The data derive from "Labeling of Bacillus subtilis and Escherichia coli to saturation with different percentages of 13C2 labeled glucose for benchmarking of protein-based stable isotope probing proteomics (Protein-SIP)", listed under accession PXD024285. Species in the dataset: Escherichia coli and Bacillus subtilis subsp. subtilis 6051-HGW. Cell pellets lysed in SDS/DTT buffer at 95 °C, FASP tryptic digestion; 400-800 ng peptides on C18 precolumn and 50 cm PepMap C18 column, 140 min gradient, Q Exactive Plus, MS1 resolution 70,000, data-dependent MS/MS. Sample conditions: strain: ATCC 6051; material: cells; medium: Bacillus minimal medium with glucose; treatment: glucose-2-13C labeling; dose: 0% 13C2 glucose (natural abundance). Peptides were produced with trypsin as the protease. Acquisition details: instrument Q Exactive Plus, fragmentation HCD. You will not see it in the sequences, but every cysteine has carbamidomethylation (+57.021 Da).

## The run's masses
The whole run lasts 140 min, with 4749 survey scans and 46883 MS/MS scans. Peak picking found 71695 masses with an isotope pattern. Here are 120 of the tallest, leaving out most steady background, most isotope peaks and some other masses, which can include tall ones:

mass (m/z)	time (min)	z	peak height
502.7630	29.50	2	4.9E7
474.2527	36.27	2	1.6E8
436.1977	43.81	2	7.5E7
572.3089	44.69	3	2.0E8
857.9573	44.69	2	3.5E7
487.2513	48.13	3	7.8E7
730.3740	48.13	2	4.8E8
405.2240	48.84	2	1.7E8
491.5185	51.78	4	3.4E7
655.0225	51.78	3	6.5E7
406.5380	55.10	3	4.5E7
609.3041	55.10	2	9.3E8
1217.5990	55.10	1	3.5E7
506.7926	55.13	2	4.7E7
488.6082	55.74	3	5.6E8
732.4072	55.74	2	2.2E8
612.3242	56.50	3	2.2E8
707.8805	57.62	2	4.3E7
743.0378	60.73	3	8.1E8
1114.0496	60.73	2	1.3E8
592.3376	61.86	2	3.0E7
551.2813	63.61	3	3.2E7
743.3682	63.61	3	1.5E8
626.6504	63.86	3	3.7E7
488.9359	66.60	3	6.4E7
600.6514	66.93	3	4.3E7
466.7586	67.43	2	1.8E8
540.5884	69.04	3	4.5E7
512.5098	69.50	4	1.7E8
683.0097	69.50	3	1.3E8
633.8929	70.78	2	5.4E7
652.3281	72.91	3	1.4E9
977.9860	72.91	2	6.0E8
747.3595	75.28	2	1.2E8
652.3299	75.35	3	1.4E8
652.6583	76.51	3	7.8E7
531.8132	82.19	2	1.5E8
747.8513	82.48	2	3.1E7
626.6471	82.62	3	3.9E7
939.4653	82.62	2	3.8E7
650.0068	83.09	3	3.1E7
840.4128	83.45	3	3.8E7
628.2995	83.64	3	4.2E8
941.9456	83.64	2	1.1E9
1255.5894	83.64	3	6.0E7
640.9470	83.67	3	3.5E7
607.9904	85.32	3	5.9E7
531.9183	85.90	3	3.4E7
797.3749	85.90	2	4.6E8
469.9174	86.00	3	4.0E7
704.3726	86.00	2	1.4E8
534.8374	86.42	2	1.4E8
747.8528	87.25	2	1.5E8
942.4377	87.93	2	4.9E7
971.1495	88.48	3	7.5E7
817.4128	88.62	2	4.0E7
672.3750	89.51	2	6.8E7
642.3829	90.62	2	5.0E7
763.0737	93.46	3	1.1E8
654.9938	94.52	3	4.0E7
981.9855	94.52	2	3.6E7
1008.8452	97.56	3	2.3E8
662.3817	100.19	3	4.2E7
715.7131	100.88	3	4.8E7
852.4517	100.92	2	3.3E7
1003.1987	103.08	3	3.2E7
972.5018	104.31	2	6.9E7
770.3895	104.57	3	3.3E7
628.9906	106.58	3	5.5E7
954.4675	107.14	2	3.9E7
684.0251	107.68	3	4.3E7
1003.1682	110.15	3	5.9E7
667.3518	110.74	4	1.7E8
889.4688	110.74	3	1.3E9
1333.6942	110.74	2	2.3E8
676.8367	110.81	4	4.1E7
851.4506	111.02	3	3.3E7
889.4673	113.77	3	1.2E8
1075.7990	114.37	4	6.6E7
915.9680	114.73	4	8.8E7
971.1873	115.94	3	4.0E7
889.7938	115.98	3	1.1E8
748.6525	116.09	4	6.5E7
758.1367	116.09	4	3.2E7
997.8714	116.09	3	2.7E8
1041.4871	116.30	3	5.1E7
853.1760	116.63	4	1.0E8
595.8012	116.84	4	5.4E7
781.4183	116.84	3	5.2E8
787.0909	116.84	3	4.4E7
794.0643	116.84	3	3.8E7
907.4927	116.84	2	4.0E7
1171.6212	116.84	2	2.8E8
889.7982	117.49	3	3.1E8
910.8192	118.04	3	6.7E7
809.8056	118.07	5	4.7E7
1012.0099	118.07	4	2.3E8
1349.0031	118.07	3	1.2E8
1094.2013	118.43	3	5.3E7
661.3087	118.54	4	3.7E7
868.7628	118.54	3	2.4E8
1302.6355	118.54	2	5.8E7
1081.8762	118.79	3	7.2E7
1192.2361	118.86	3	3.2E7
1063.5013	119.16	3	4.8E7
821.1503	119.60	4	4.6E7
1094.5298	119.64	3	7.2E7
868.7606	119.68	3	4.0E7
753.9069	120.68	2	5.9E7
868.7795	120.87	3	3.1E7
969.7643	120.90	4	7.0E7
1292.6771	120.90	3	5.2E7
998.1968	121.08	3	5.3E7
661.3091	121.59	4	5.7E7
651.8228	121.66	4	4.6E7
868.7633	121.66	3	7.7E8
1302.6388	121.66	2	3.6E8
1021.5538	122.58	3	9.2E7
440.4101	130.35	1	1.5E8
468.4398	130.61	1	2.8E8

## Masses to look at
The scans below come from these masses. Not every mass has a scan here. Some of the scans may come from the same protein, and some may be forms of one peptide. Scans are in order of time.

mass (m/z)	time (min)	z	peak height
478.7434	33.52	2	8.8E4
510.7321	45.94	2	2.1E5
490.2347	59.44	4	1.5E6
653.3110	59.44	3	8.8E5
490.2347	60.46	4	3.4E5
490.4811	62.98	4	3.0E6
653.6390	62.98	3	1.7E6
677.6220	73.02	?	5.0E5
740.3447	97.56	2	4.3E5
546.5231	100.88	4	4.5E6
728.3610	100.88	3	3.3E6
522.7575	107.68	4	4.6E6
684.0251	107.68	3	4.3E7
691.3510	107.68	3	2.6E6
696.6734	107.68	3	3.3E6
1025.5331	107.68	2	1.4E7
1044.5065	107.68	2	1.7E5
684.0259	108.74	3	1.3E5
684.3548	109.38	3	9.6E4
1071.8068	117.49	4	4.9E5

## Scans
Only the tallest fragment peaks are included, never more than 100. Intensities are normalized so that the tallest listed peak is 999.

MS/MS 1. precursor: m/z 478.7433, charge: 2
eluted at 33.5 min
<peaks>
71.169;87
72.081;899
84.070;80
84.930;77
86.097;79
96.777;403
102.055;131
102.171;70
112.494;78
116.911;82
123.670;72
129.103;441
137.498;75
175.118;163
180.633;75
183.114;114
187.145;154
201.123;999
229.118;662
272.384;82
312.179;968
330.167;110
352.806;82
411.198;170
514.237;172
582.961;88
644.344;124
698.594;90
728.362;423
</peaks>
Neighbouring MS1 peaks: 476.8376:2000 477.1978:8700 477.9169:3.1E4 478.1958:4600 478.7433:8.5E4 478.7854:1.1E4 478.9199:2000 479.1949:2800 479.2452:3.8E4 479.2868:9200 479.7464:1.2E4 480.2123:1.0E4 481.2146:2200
Peak labels: 175.118 = y_1 +R, 312.179 = y_2 +H, 514.237 = y_4 +SD, 728.362 = y_6 +TL, 229.118 = b_2 +VE, 330.167 = b_3 +T, 201.123 = a_2, 72.081 = imm(V), 86.097 = imm(L/I), 102.055 = imm(E)
Top hit: VETLSDHR
Confidence: very strong
Not ruled out: -
Protein: Thiol peroxidase (tpx, P80864)

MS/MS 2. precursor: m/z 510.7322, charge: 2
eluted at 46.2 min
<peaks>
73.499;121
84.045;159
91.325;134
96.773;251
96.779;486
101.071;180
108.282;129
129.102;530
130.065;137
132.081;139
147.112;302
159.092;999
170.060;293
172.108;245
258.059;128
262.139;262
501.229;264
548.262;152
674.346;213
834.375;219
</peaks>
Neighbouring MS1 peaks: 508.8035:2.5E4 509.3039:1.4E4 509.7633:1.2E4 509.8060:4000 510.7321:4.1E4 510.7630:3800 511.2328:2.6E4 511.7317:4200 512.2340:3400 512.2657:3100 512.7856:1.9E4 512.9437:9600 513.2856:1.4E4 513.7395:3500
Peak labels: 147.112 = y_1 +K, 262.139 = y_2 +D, 674.346 = y_7, 834.375 = y_8 +C, 129.102 = y_1-H2O, 159.092 = imm(W)
Top hit: WCGANGIDK
Confidence: very strong
Not ruled out: -
Protein: Thiol peroxidase (tpx, P80864)

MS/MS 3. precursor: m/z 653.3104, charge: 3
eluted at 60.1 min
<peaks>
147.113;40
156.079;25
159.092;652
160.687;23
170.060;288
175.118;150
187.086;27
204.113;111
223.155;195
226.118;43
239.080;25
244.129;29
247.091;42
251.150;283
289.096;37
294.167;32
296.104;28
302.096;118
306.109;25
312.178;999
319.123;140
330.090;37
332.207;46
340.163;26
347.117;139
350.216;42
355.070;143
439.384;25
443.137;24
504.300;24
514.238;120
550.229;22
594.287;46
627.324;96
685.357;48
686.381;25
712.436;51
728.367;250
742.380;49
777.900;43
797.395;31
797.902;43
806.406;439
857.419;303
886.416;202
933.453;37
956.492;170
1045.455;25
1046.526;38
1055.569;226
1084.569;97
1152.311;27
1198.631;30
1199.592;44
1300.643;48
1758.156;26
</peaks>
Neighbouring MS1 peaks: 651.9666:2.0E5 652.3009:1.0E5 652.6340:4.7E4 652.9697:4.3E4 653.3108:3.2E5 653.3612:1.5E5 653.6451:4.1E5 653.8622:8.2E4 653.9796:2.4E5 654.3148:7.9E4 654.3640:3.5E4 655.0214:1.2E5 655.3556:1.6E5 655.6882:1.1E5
Relative to scan 1, the neutral mass is about 1001.44 Da heavier. The peaks in common include that scan's y_1, y_2, y_4 and y_6.
Peak labels: 175.118 = y_1 +R, 312.178 = y_2 +H, 514.238 = y_4 +SD, 627.324 = y_5 +L, 728.367 = y_6 +T, 857.419 = y_7 +E, 956.492 = y_8 +V, 1084.569 = y_9 +K, 1199.592 = y_10 +D, 685.357 = y_12 2+ +GI, 742.380 = y_13 2+ +N, 777.900 = y_14 2+ +A, 806.406 = y_15 2+ +G, 886.416 = y_16 2+ +C, 347.117 = b_2 +WC, 294.167 = y_2-H2O, 797.395 = y_15-H2O 2+, 797.902 = y_15-NH3 2+, 319.123 = a_2, 244.129 = internal DK, 289.096 = internal CGA, 159.092 = imm(W)
Top hit: WCGANGIDKVETLSDHR
Confidence: very strong
Not ruled out: -
Protein: Thiol peroxidase (tpx, P80864)
Further peaks fit a co-eluting peptide: HLVDEPQNLIK (2+), giving 147.113 = y_1, 251.150 = b_2, 350.216 = b_3, 594.287 = b_5, 712.436 = y_6, 1046.526 = b_9, 1055.569 = y_9

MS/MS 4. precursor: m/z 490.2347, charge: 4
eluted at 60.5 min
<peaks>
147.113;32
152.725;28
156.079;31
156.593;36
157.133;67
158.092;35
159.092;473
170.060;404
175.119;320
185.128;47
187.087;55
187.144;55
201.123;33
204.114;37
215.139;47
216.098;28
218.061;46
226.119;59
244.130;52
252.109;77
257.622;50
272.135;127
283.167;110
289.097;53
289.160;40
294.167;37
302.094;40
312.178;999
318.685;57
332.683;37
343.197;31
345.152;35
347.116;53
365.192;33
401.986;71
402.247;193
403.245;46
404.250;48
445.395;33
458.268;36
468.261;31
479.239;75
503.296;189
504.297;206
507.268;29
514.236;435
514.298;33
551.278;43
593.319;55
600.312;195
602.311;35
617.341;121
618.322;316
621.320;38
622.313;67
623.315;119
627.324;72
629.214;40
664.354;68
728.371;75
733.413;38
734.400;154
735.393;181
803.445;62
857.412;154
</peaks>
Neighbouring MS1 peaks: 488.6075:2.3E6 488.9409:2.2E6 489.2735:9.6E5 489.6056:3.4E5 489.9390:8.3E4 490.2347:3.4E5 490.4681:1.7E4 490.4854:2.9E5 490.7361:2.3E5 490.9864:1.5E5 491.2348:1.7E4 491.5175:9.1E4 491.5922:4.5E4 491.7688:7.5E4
The same neutral mass as scan 3, at another charge and at about the same time. The peaks in common include scan 3's b_2, y_1, y_2, y_4, y_5, y_6 and y_7.
Peak labels: 175.119 = y_1 +R, 312.178 = y_2 +H, 156.593 = y_2 2+, 514.236 = y_4 +SD, 257.622 = y_4 2+, 627.324 = y_5 +L, 728.371 = y_6 +T, 857.412 = y_7 +E, 600.312 = y_10 2+ +DKV, 347.116 = b_2 +WC, 158.092 = y_1-NH3, 294.167 = y_2-H2O, 629.214 = b_6-NH3, 187.144 = internal TL-CO, 201.123 = internal LS, 215.139 = internal TL, 218.061 = internal CG, 244.130 = internal DK, 289.097 = internal CGA, 343.197 = internal DKV, 159.092 = imm(W)
Top hit: WCGANGIDKVETLSDHR
Confidence: very strong
Not ruled out: -
Protein: Thiol peroxidase (tpx, P80864)

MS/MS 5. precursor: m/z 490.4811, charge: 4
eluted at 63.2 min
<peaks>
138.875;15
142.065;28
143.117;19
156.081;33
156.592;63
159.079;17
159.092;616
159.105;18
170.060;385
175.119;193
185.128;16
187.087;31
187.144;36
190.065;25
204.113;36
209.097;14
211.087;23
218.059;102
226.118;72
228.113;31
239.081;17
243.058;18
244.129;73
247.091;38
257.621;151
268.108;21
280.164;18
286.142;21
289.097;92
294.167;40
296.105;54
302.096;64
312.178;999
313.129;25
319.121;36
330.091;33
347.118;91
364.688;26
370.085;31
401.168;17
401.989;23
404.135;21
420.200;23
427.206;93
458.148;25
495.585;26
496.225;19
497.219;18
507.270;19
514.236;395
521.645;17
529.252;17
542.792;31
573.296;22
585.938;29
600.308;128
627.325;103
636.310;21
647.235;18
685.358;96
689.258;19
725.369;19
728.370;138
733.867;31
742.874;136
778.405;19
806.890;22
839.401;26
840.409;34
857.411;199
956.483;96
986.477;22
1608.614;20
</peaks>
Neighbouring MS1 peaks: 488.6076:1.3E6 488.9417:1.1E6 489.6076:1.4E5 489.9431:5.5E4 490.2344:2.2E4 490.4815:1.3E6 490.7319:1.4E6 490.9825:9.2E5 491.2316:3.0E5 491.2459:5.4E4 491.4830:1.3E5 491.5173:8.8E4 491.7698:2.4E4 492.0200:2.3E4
Compared with scan 4, the neutral mass is about 0.99 Da heavier. Shared peaks include scan 4's y_2, y_2 2+, y_4, y_4 2+, y_5, y_6, y_7 and y_10 2+.
Peak labels: 175.119 = y_1 +R, 312.178 = y_2 +H, 156.592 = y_2 2+, 427.206 = y_3 +D, 514.236 = y_4 +S, 257.621 = y_4 2+, 627.325 = y_5 +L, 728.370 = y_6 +T, 364.688 = y_6 2+, 857.411 = y_7 +E, 956.483 = y_8 +V, 542.792 = y_9 2+ +K, 600.308 = y_10 2+ +D, 685.358 = y_12 2+ +GI, 742.874 = y_13 2+ +N[Deamidated], 495.585 = y_13 3+, 806.890 = y_15 2+ +GA, 347.118 = b_2 +WC, 404.135 = b_3 +G, 647.235 = b_6 +AN[Deamidated]G, 294.167 = y_2-H2O, 496.225 = y_4-H2O, 497.219 = y_4-NH3, 839.401 = y_7-H2O, 420.200 = y_7-H2O 2+, 733.867 = y_13-H2O 2+, 319.121 = a_2, 190.065 = internal CG-CO, 218.059 = internal CG, 244.129 = internal DK, 286.142 = internal N[Deamidated]GI, 289.097 = internal CGA, 401.168 = internal N[Deamidated]GID, 159.092 = imm(W)
Top hit: WCGAN[Deamidated]GIDKVETLSDHR
Confidence: very strong
Not ruled out: -
Protein: Thiol peroxidase (tpx, P80864)

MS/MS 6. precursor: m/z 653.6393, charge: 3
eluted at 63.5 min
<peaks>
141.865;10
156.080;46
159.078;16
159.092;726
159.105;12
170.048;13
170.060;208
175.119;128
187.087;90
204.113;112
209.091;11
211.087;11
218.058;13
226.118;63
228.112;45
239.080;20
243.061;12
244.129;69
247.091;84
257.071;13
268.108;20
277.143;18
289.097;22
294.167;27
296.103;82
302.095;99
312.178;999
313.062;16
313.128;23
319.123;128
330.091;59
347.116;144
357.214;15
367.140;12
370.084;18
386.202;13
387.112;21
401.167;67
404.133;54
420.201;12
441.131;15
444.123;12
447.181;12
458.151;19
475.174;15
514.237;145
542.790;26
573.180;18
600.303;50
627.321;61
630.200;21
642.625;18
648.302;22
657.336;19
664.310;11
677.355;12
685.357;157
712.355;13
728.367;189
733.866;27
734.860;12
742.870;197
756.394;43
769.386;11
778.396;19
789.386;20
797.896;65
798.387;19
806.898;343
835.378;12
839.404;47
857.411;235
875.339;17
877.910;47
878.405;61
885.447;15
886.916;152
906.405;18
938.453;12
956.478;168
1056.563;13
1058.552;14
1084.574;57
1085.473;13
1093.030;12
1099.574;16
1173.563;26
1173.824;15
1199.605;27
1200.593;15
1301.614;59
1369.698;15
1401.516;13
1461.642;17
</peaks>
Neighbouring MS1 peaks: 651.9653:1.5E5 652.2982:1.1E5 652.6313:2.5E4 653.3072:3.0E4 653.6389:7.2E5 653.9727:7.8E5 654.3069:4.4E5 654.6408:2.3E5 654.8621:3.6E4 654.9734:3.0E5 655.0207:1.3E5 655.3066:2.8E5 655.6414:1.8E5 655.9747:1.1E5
The same neutral mass as scan 5, at another charge and at about the same time. Shared peaks include scan 5's y_6, y_7, y_8, y_9 2+, y_10 2+, y_12 2+, y_13 2+ and y_15 2+.
Peak labels: 175.119 = y_1 +R, 312.178 = y_2 +H, 514.237 = y_4 +SD, 627.321 = y_5 +L, 728.367 = y_6 +T, 857.411 = y_7 +E, 956.478 = y_8 +V, 1084.574 = y_9 +K, 542.790 = y_9 2+, 1199.605 = y_10 +D, 600.303 = y_10 2+, 1369.698 = y_12 +GI, 685.357 = y_12 2+, 742.870 = y_13 2+ +N[Deamidated], 778.396 = y_14 2+ +A, 806.898 = y_15 2+ +G, 886.916 = y_16 2+ +C, 347.116 = b_2 +WC, 475.174 = b_4 +GA, 875.339 = b_8, 294.167 = y_2-H2O, 839.404 = y_7-H2O, 420.201 = y_7-H2O 2+, 733.866 = y_13-H2O 2+, 769.386 = y_14-H2O 2+, 797.896 = y_15-H2O 2+, 798.387 = y_15-NH3 2+, 877.910 = y_16-H2O 2+, 878.405 = y_16-NH3 2+, 573.180 = b_5-NH3, 630.200 = b_6-NH3, 1085.473 = b_10-NH3, 319.123 = a_2, 447.181 = a_4, 218.058 = internal CG, 244.129 = internal DK, 289.097 = internal CGA, 357.214 = internal IDK, 401.167 = internal N[Deamidated]GID, 159.092 = imm(W)
Top hit: WCGAN[Deamidated]GIDKVETLSDHR
Confidence: very strong
Not ruled out: -
Protein: Thiol peroxidase (tpx, P80864)

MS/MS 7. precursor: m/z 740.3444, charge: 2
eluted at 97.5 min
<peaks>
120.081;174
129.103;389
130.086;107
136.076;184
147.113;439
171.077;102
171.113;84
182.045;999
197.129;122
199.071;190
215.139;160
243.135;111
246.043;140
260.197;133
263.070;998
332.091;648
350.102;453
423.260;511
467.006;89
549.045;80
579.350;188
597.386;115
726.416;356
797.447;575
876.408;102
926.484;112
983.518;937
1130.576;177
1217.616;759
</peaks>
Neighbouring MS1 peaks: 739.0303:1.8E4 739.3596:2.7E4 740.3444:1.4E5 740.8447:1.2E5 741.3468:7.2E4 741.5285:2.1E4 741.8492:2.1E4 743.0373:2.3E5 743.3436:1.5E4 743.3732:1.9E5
Peak labels: 147.113 = y_1 +K, 260.197 = y_2 +I, 423.260 = y_3 +Y, 579.350 = y_5 +GV, 726.416 = y_6 +F, 797.447 = y_7 +A, 926.484 = y_8 +E, 983.518 = y_9 +G, 1130.576 = y_10 +F, 1217.616 = y_11 +S, 263.070 = b_2 +DM[Oxidation], 350.102 = b_3 +S, 129.103 = y_1-H2O, 130.086 = y_1-NH3, 199.071 = b_2-CH4SO, 332.091 = b_3-H2O, 120.081 = imm(F), 136.076 = imm(Y)
Top hit: DM[Oxidation]SFGEAFGVYIK
Confidence: very strong
Not ruled out: -
Protein: Thiol peroxidase (tpx, P80864)

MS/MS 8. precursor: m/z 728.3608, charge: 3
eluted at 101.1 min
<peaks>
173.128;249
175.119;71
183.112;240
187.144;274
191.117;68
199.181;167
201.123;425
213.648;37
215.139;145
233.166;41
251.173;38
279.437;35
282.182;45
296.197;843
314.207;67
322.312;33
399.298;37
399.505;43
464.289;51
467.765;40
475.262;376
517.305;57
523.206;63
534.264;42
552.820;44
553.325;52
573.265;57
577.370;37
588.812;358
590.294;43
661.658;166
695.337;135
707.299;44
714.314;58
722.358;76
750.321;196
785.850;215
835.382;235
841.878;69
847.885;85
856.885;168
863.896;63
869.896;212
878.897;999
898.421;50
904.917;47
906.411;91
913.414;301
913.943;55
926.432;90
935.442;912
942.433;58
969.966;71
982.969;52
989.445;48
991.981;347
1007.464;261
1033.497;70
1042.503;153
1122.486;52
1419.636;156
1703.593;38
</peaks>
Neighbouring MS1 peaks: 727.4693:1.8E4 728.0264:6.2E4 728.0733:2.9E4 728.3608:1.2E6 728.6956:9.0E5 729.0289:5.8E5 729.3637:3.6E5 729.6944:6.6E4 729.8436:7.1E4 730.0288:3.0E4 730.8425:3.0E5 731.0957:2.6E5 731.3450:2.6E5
Peak labels: no ion series assigned
Top hit: no confident match

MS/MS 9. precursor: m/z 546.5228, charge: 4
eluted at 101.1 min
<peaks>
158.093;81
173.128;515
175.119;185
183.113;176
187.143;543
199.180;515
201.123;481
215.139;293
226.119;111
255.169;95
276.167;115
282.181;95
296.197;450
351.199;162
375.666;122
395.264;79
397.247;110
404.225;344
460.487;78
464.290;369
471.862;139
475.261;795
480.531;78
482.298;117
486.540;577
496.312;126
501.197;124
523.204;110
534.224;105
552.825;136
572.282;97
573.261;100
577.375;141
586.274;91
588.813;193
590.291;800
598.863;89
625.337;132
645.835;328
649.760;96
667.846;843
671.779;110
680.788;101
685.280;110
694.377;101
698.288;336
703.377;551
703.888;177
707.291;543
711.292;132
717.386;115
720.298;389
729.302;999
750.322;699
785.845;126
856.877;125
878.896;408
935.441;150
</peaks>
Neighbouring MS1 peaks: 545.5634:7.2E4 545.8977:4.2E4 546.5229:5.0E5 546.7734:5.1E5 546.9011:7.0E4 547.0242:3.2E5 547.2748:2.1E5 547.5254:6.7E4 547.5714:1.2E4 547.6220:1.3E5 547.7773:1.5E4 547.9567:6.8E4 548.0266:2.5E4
Peak labels: 175.119 = y_1 +R, 276.167 = y_2 +T, 404.225 = y_3 +Q, 475.261 = y_4 +A, 590.291 = y_5 +D, 750.322 = y_6 +C, 375.666 = y_6 2+, 729.302 = y_13 2+, 785.845 = y_14 2+ +I, 878.896 = y_16 2+ +SV, 935.441 = y_17 2+ +I, 201.123 = b_2 +VT, 158.093 = y_1-NH3, 572.282 = y_5-H2O, 573.261 = y_5-NH3, 671.779 = y_12-H2O 2+, 720.298 = y_13-H2O 2+, 183.113 = b_2-H2O, 296.197 = b_3-H2O, 496.312 = b_5-H2O, 173.128 = a_2, 187.143 = internal TI-CO, 215.139 = internal TI, 397.247 = internal SVIP
Top hit: VTIISVIPSIDTGVCDAQTR, carrying a calcium ion in place of two protons (+37.947 Da) at an undetermined site
Confidence: strong
Not ruled out: -
Protein: Thiol peroxidase (tpx, P80864)

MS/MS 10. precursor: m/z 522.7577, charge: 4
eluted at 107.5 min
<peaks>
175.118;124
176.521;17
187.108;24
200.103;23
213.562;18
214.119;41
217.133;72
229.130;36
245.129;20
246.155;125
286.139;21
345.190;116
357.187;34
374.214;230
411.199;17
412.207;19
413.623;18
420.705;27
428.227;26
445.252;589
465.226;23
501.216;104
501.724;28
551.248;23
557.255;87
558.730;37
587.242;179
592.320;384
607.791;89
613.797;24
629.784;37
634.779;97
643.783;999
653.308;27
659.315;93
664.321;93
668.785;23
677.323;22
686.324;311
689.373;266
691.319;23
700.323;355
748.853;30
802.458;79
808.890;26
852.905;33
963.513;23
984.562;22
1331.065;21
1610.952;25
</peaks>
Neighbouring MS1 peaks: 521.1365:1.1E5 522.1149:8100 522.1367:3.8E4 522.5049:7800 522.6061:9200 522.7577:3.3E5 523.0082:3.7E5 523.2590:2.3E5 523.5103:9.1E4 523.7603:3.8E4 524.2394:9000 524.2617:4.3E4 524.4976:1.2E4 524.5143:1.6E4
Peak labels: 175.118 = y_1 +R, 246.155 = y_2 +A, 374.214 = y_3 +Q, 445.252 = y_4 +A, 592.320 = y_5 +F, 689.373 = y_6 +P, 345.190 = y_6 2+, 802.458 = y_7 +L, 557.255 = y_10 2+ +SAD[Cation:Ca], 613.797 = y_11 2+ +I, 664.321 = y_12 2+ +T, 286.139 = b_3 +LGD, 229.130 = y_2-NH3, 357.187 = y_3-NH3, 428.227 = y_4-NH3, 200.103 = internal AQ, 214.119 = internal VN, 217.133 = internal PF-CO, 245.129 = internal PF
Top hit: LGDVNVYTISADLPFAQAR with a calcium ion in place of two protons (+37.947 Da) (unlocalised)
Confidence: strong
Not ruled out: -
Protein: Thiol peroxidase (tpx, P80864)

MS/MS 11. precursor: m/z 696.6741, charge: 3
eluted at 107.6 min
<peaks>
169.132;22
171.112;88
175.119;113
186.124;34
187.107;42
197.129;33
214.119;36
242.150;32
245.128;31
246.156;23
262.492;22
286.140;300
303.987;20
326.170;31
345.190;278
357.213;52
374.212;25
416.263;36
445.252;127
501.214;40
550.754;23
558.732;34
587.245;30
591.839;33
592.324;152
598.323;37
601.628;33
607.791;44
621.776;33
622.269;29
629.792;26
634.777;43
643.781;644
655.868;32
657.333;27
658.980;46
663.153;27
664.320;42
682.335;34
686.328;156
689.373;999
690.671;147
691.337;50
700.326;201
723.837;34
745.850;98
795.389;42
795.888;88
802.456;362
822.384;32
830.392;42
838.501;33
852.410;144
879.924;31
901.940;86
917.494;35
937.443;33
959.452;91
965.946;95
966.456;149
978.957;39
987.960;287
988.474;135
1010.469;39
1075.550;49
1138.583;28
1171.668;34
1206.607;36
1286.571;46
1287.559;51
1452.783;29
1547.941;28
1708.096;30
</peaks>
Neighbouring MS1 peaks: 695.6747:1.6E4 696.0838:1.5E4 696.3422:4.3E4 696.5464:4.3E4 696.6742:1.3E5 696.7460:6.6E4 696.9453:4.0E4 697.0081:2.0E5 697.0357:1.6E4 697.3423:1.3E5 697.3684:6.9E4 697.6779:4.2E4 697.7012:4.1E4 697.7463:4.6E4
The same neutral mass and time as scan 10, whose y_2, y_3, y_4, y_5, y_6, y_6 2+, y_7 and y_12 2+ are here too. So it is probably the same peptide, although on its own this scan gives no match.
Peak labels: no ion series assigned
Top hit: no peptide assigned

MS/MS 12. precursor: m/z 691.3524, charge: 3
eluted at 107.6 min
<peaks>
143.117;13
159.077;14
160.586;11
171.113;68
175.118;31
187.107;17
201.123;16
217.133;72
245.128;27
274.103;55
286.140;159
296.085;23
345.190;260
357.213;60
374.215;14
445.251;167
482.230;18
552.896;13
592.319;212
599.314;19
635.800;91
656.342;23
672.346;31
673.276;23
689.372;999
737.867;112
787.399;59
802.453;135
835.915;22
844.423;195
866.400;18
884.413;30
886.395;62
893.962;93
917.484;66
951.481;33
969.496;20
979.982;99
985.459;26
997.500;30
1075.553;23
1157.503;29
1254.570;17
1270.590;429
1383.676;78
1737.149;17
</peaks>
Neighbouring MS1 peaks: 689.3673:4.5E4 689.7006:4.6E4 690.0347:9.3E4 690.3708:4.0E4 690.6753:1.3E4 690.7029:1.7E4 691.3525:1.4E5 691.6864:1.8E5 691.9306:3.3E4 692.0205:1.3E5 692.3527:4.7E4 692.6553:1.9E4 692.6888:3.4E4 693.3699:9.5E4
Peak labels: no ion series assigned
Top hit: none found

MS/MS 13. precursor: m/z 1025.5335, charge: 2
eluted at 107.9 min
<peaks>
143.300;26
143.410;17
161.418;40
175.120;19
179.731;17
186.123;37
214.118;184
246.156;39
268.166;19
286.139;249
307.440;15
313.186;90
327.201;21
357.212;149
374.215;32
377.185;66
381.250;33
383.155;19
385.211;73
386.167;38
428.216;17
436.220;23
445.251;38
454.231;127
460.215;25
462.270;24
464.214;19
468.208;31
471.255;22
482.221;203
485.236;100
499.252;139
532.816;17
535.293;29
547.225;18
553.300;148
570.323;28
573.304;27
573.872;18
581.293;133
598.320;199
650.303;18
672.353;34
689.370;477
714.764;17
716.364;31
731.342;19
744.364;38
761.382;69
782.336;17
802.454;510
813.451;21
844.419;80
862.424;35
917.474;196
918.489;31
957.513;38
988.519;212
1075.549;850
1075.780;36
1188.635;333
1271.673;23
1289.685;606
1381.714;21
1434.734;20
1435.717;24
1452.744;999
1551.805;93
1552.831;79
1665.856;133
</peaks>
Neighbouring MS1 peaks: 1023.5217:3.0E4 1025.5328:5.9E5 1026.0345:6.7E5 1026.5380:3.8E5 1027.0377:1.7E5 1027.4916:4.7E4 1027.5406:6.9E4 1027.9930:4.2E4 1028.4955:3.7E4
Against scan 10, this peptide measures about 37.95 Da lighter. Recurring here: scan 10's b_3, y_1, y_2, y_3, y_4, y_6 and y_7.
Peak labels: 175.120 = y_1 +R, 246.156 = y_2 +A, 374.215 = y_3 +Q, 445.251 = y_4 +A, 689.370 = y_6 +PF, 802.454 = y_7 +L, 917.474 = y_8 +D, 988.519 = y_9 +A, 1075.549 = y_10 +S, 1188.635 = y_11 +I, 1289.685 = y_12 +T, 1452.744 = y_13 +Y, 1551.805 = y_14 +V, 1665.856 = y_15 +N, 286.139 = b_3 +LGD, 385.211 = b_4 +V, 499.252 = b_5 +N, 598.320 = b_6 +V, 761.382 = b_7 +Y, 862.424 = b_8 +T, 672.353 = y_6-NH3, 1271.673 = y_12-H2O, 1434.734 = y_13-H2O, 1435.717 = y_13-NH3, 482.221 = b_5-NH3, 581.293 = b_6-NH3, 744.364 = b_7-NH3, 844.419 = b_8-H2O, 957.513 = b_9-H2O, 357.212 = a_4, 471.255 = a_5, 570.323 = a_6, 186.123 = internal VN-CO, 214.118 = internal VN, 313.186 = internal VNV, 386.167 = internal GDVN, 428.216 = internal DVNV
Top hit: LGDVNVYTISADLPFAQAR
Confidence: very strong
Not ruled out: -
Protein: Thiol peroxidase (tpx, P80864)

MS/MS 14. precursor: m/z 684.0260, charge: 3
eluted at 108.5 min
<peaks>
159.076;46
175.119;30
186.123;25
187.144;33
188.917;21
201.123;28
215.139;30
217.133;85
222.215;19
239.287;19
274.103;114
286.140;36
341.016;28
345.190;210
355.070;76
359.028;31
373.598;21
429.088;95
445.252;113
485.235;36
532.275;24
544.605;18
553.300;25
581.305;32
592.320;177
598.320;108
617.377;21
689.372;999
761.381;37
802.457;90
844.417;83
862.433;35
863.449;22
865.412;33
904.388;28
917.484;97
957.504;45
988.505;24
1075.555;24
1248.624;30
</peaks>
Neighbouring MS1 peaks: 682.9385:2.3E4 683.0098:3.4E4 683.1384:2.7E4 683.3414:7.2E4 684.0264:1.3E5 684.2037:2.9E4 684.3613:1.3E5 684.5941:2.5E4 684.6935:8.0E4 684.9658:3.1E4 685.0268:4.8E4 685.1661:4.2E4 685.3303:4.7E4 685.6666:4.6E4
Same neutral mass as scan 13, at another charge. Shared peaks include that scan's b_7, b_8, y_1, y_4, y_6, y_7, y_8 and y_10.
Peak labels: 175.119 = y_1 +R, 445.252 = y_4 +AQA, 592.320 = y_5 +F, 689.372 = y_6 +P, 345.190 = y_6 2+, 802.457 = y_7 +L, 917.484 = y_8 +D, 1075.555 = y_10 +SA, 286.140 = b_3 +LGD, 598.320 = b_6 +VNV, 761.381 = b_7 +Y, 862.433 = b_8 +T, 844.417 = b_8-H2O, 957.504 = b_9-H2O, 159.076 = internal SA, 187.144 = internal TI-CO, 201.123 = internal IS, 215.139 = internal TI, 274.103 = internal SAD
Top hit: LGDVNVYTISADLPFAQAR
Confidence: very strong
Not ruled out: -
Protein: Thiol peroxidase (tpx, P80864)

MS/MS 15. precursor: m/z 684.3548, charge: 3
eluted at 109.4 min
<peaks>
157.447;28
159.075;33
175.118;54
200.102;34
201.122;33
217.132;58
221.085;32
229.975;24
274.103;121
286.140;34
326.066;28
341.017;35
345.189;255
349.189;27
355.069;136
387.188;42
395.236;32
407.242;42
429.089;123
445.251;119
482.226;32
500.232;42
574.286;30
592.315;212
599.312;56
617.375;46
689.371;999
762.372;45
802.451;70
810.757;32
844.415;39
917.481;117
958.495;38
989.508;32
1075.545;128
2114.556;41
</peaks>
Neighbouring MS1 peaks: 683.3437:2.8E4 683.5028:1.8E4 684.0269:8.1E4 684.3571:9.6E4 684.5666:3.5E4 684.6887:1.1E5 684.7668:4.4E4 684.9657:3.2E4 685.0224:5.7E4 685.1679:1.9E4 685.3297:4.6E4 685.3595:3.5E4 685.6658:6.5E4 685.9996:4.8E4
Compared with scan 14, the neutral mass is about 0.99 Da heavier. Recurring here: scan 14's y_1, y_4, y_5, y_6, y_6 2+, y_7, y_8 and y_10. Shifted by that mass: that scan's b_6 to 599.312, b_7 to 762.372.
Peak labels: 175.118 = y_1 +R, 445.251 = y_4 +AQA, 592.315 = y_5 +F, 689.371 = y_6 +P, 345.189 = y_6 2+, 802.451 = y_7 +L, 917.481 = y_8 +D, 1075.545 = y_10 +SA, 286.140 = b_3 +LGD, 500.232 = b_5 +VN[Deamidated], 599.312 = b_6 +V, 762.372 = b_7 +Y, 482.226 = b_5-H2O, 958.495 = b_9-H2O, 159.075 = internal SA, 200.102 = internal AQ, 201.122 = internal IS, 274.103 = internal SAD, 387.188 = internal ISAD
Top hit: LGDVN[Deamidated]VYTISADLPFAQAR
Confidence: very strong
Not ruled out: -
Protein: Thiol peroxidase (tpx, P80864)

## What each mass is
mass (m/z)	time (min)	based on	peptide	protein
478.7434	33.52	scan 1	VETLSDHR	tpx
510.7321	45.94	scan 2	WCGANGIDK	tpx
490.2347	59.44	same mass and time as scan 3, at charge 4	WCGANGIDKVETLSDHR	tpx
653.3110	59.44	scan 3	WCGANGIDKVETLSDHR	tpx
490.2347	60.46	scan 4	WCGANGIDKVETLSDHR	tpx
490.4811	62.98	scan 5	WCGAN[Deamidated]GIDKVETLSDHR	tpx
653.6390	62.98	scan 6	WCGAN[Deamidated]GIDKVETLSDHR	tpx
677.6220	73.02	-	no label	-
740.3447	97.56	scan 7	DM[Oxidation]SFGEAFGVYIK	tpx
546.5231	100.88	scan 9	VTIISVIPSIDTGVCDAQTR and a calcium ion in place of two protons (+37.947 Da), position not fixed by the fragments	tpx
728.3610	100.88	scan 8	no label	-
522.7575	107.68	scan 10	LGDVNVYTISADLPFAQAR, carrying a calcium ion in place of two protons (+37.947 Da) at an undetermined site	tpx
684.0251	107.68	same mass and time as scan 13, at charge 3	LGDVNVYTISADLPFAQAR	tpx
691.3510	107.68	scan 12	no label	-
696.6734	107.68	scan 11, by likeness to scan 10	LGDVNVYTISADLPFAQAR plus a calcium ion in place of two protons (+37.947 Da), site not determined	tpx
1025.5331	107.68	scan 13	LGDVNVYTISADLPFAQAR	tpx
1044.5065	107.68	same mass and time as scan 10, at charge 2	LGDVNVYTISADLPFAQAR with a calcium ion in place of two protons (+37.947 Da); the site is not settled	tpx
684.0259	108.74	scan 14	LGDVNVYTISADLPFAQAR	tpx
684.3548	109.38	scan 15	LGDVN[Deamidated]VYTISADLPFAQAR	tpx
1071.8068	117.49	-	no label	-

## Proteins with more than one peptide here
- Scans 1, 2, 3, 4, 5, 6, 7, 9, 10, 13, 14 and 15: 6 peptides of Thiol peroxidase (tpx, P80864). These scans cover residues 46-65 and 74-122 of its 167 residues.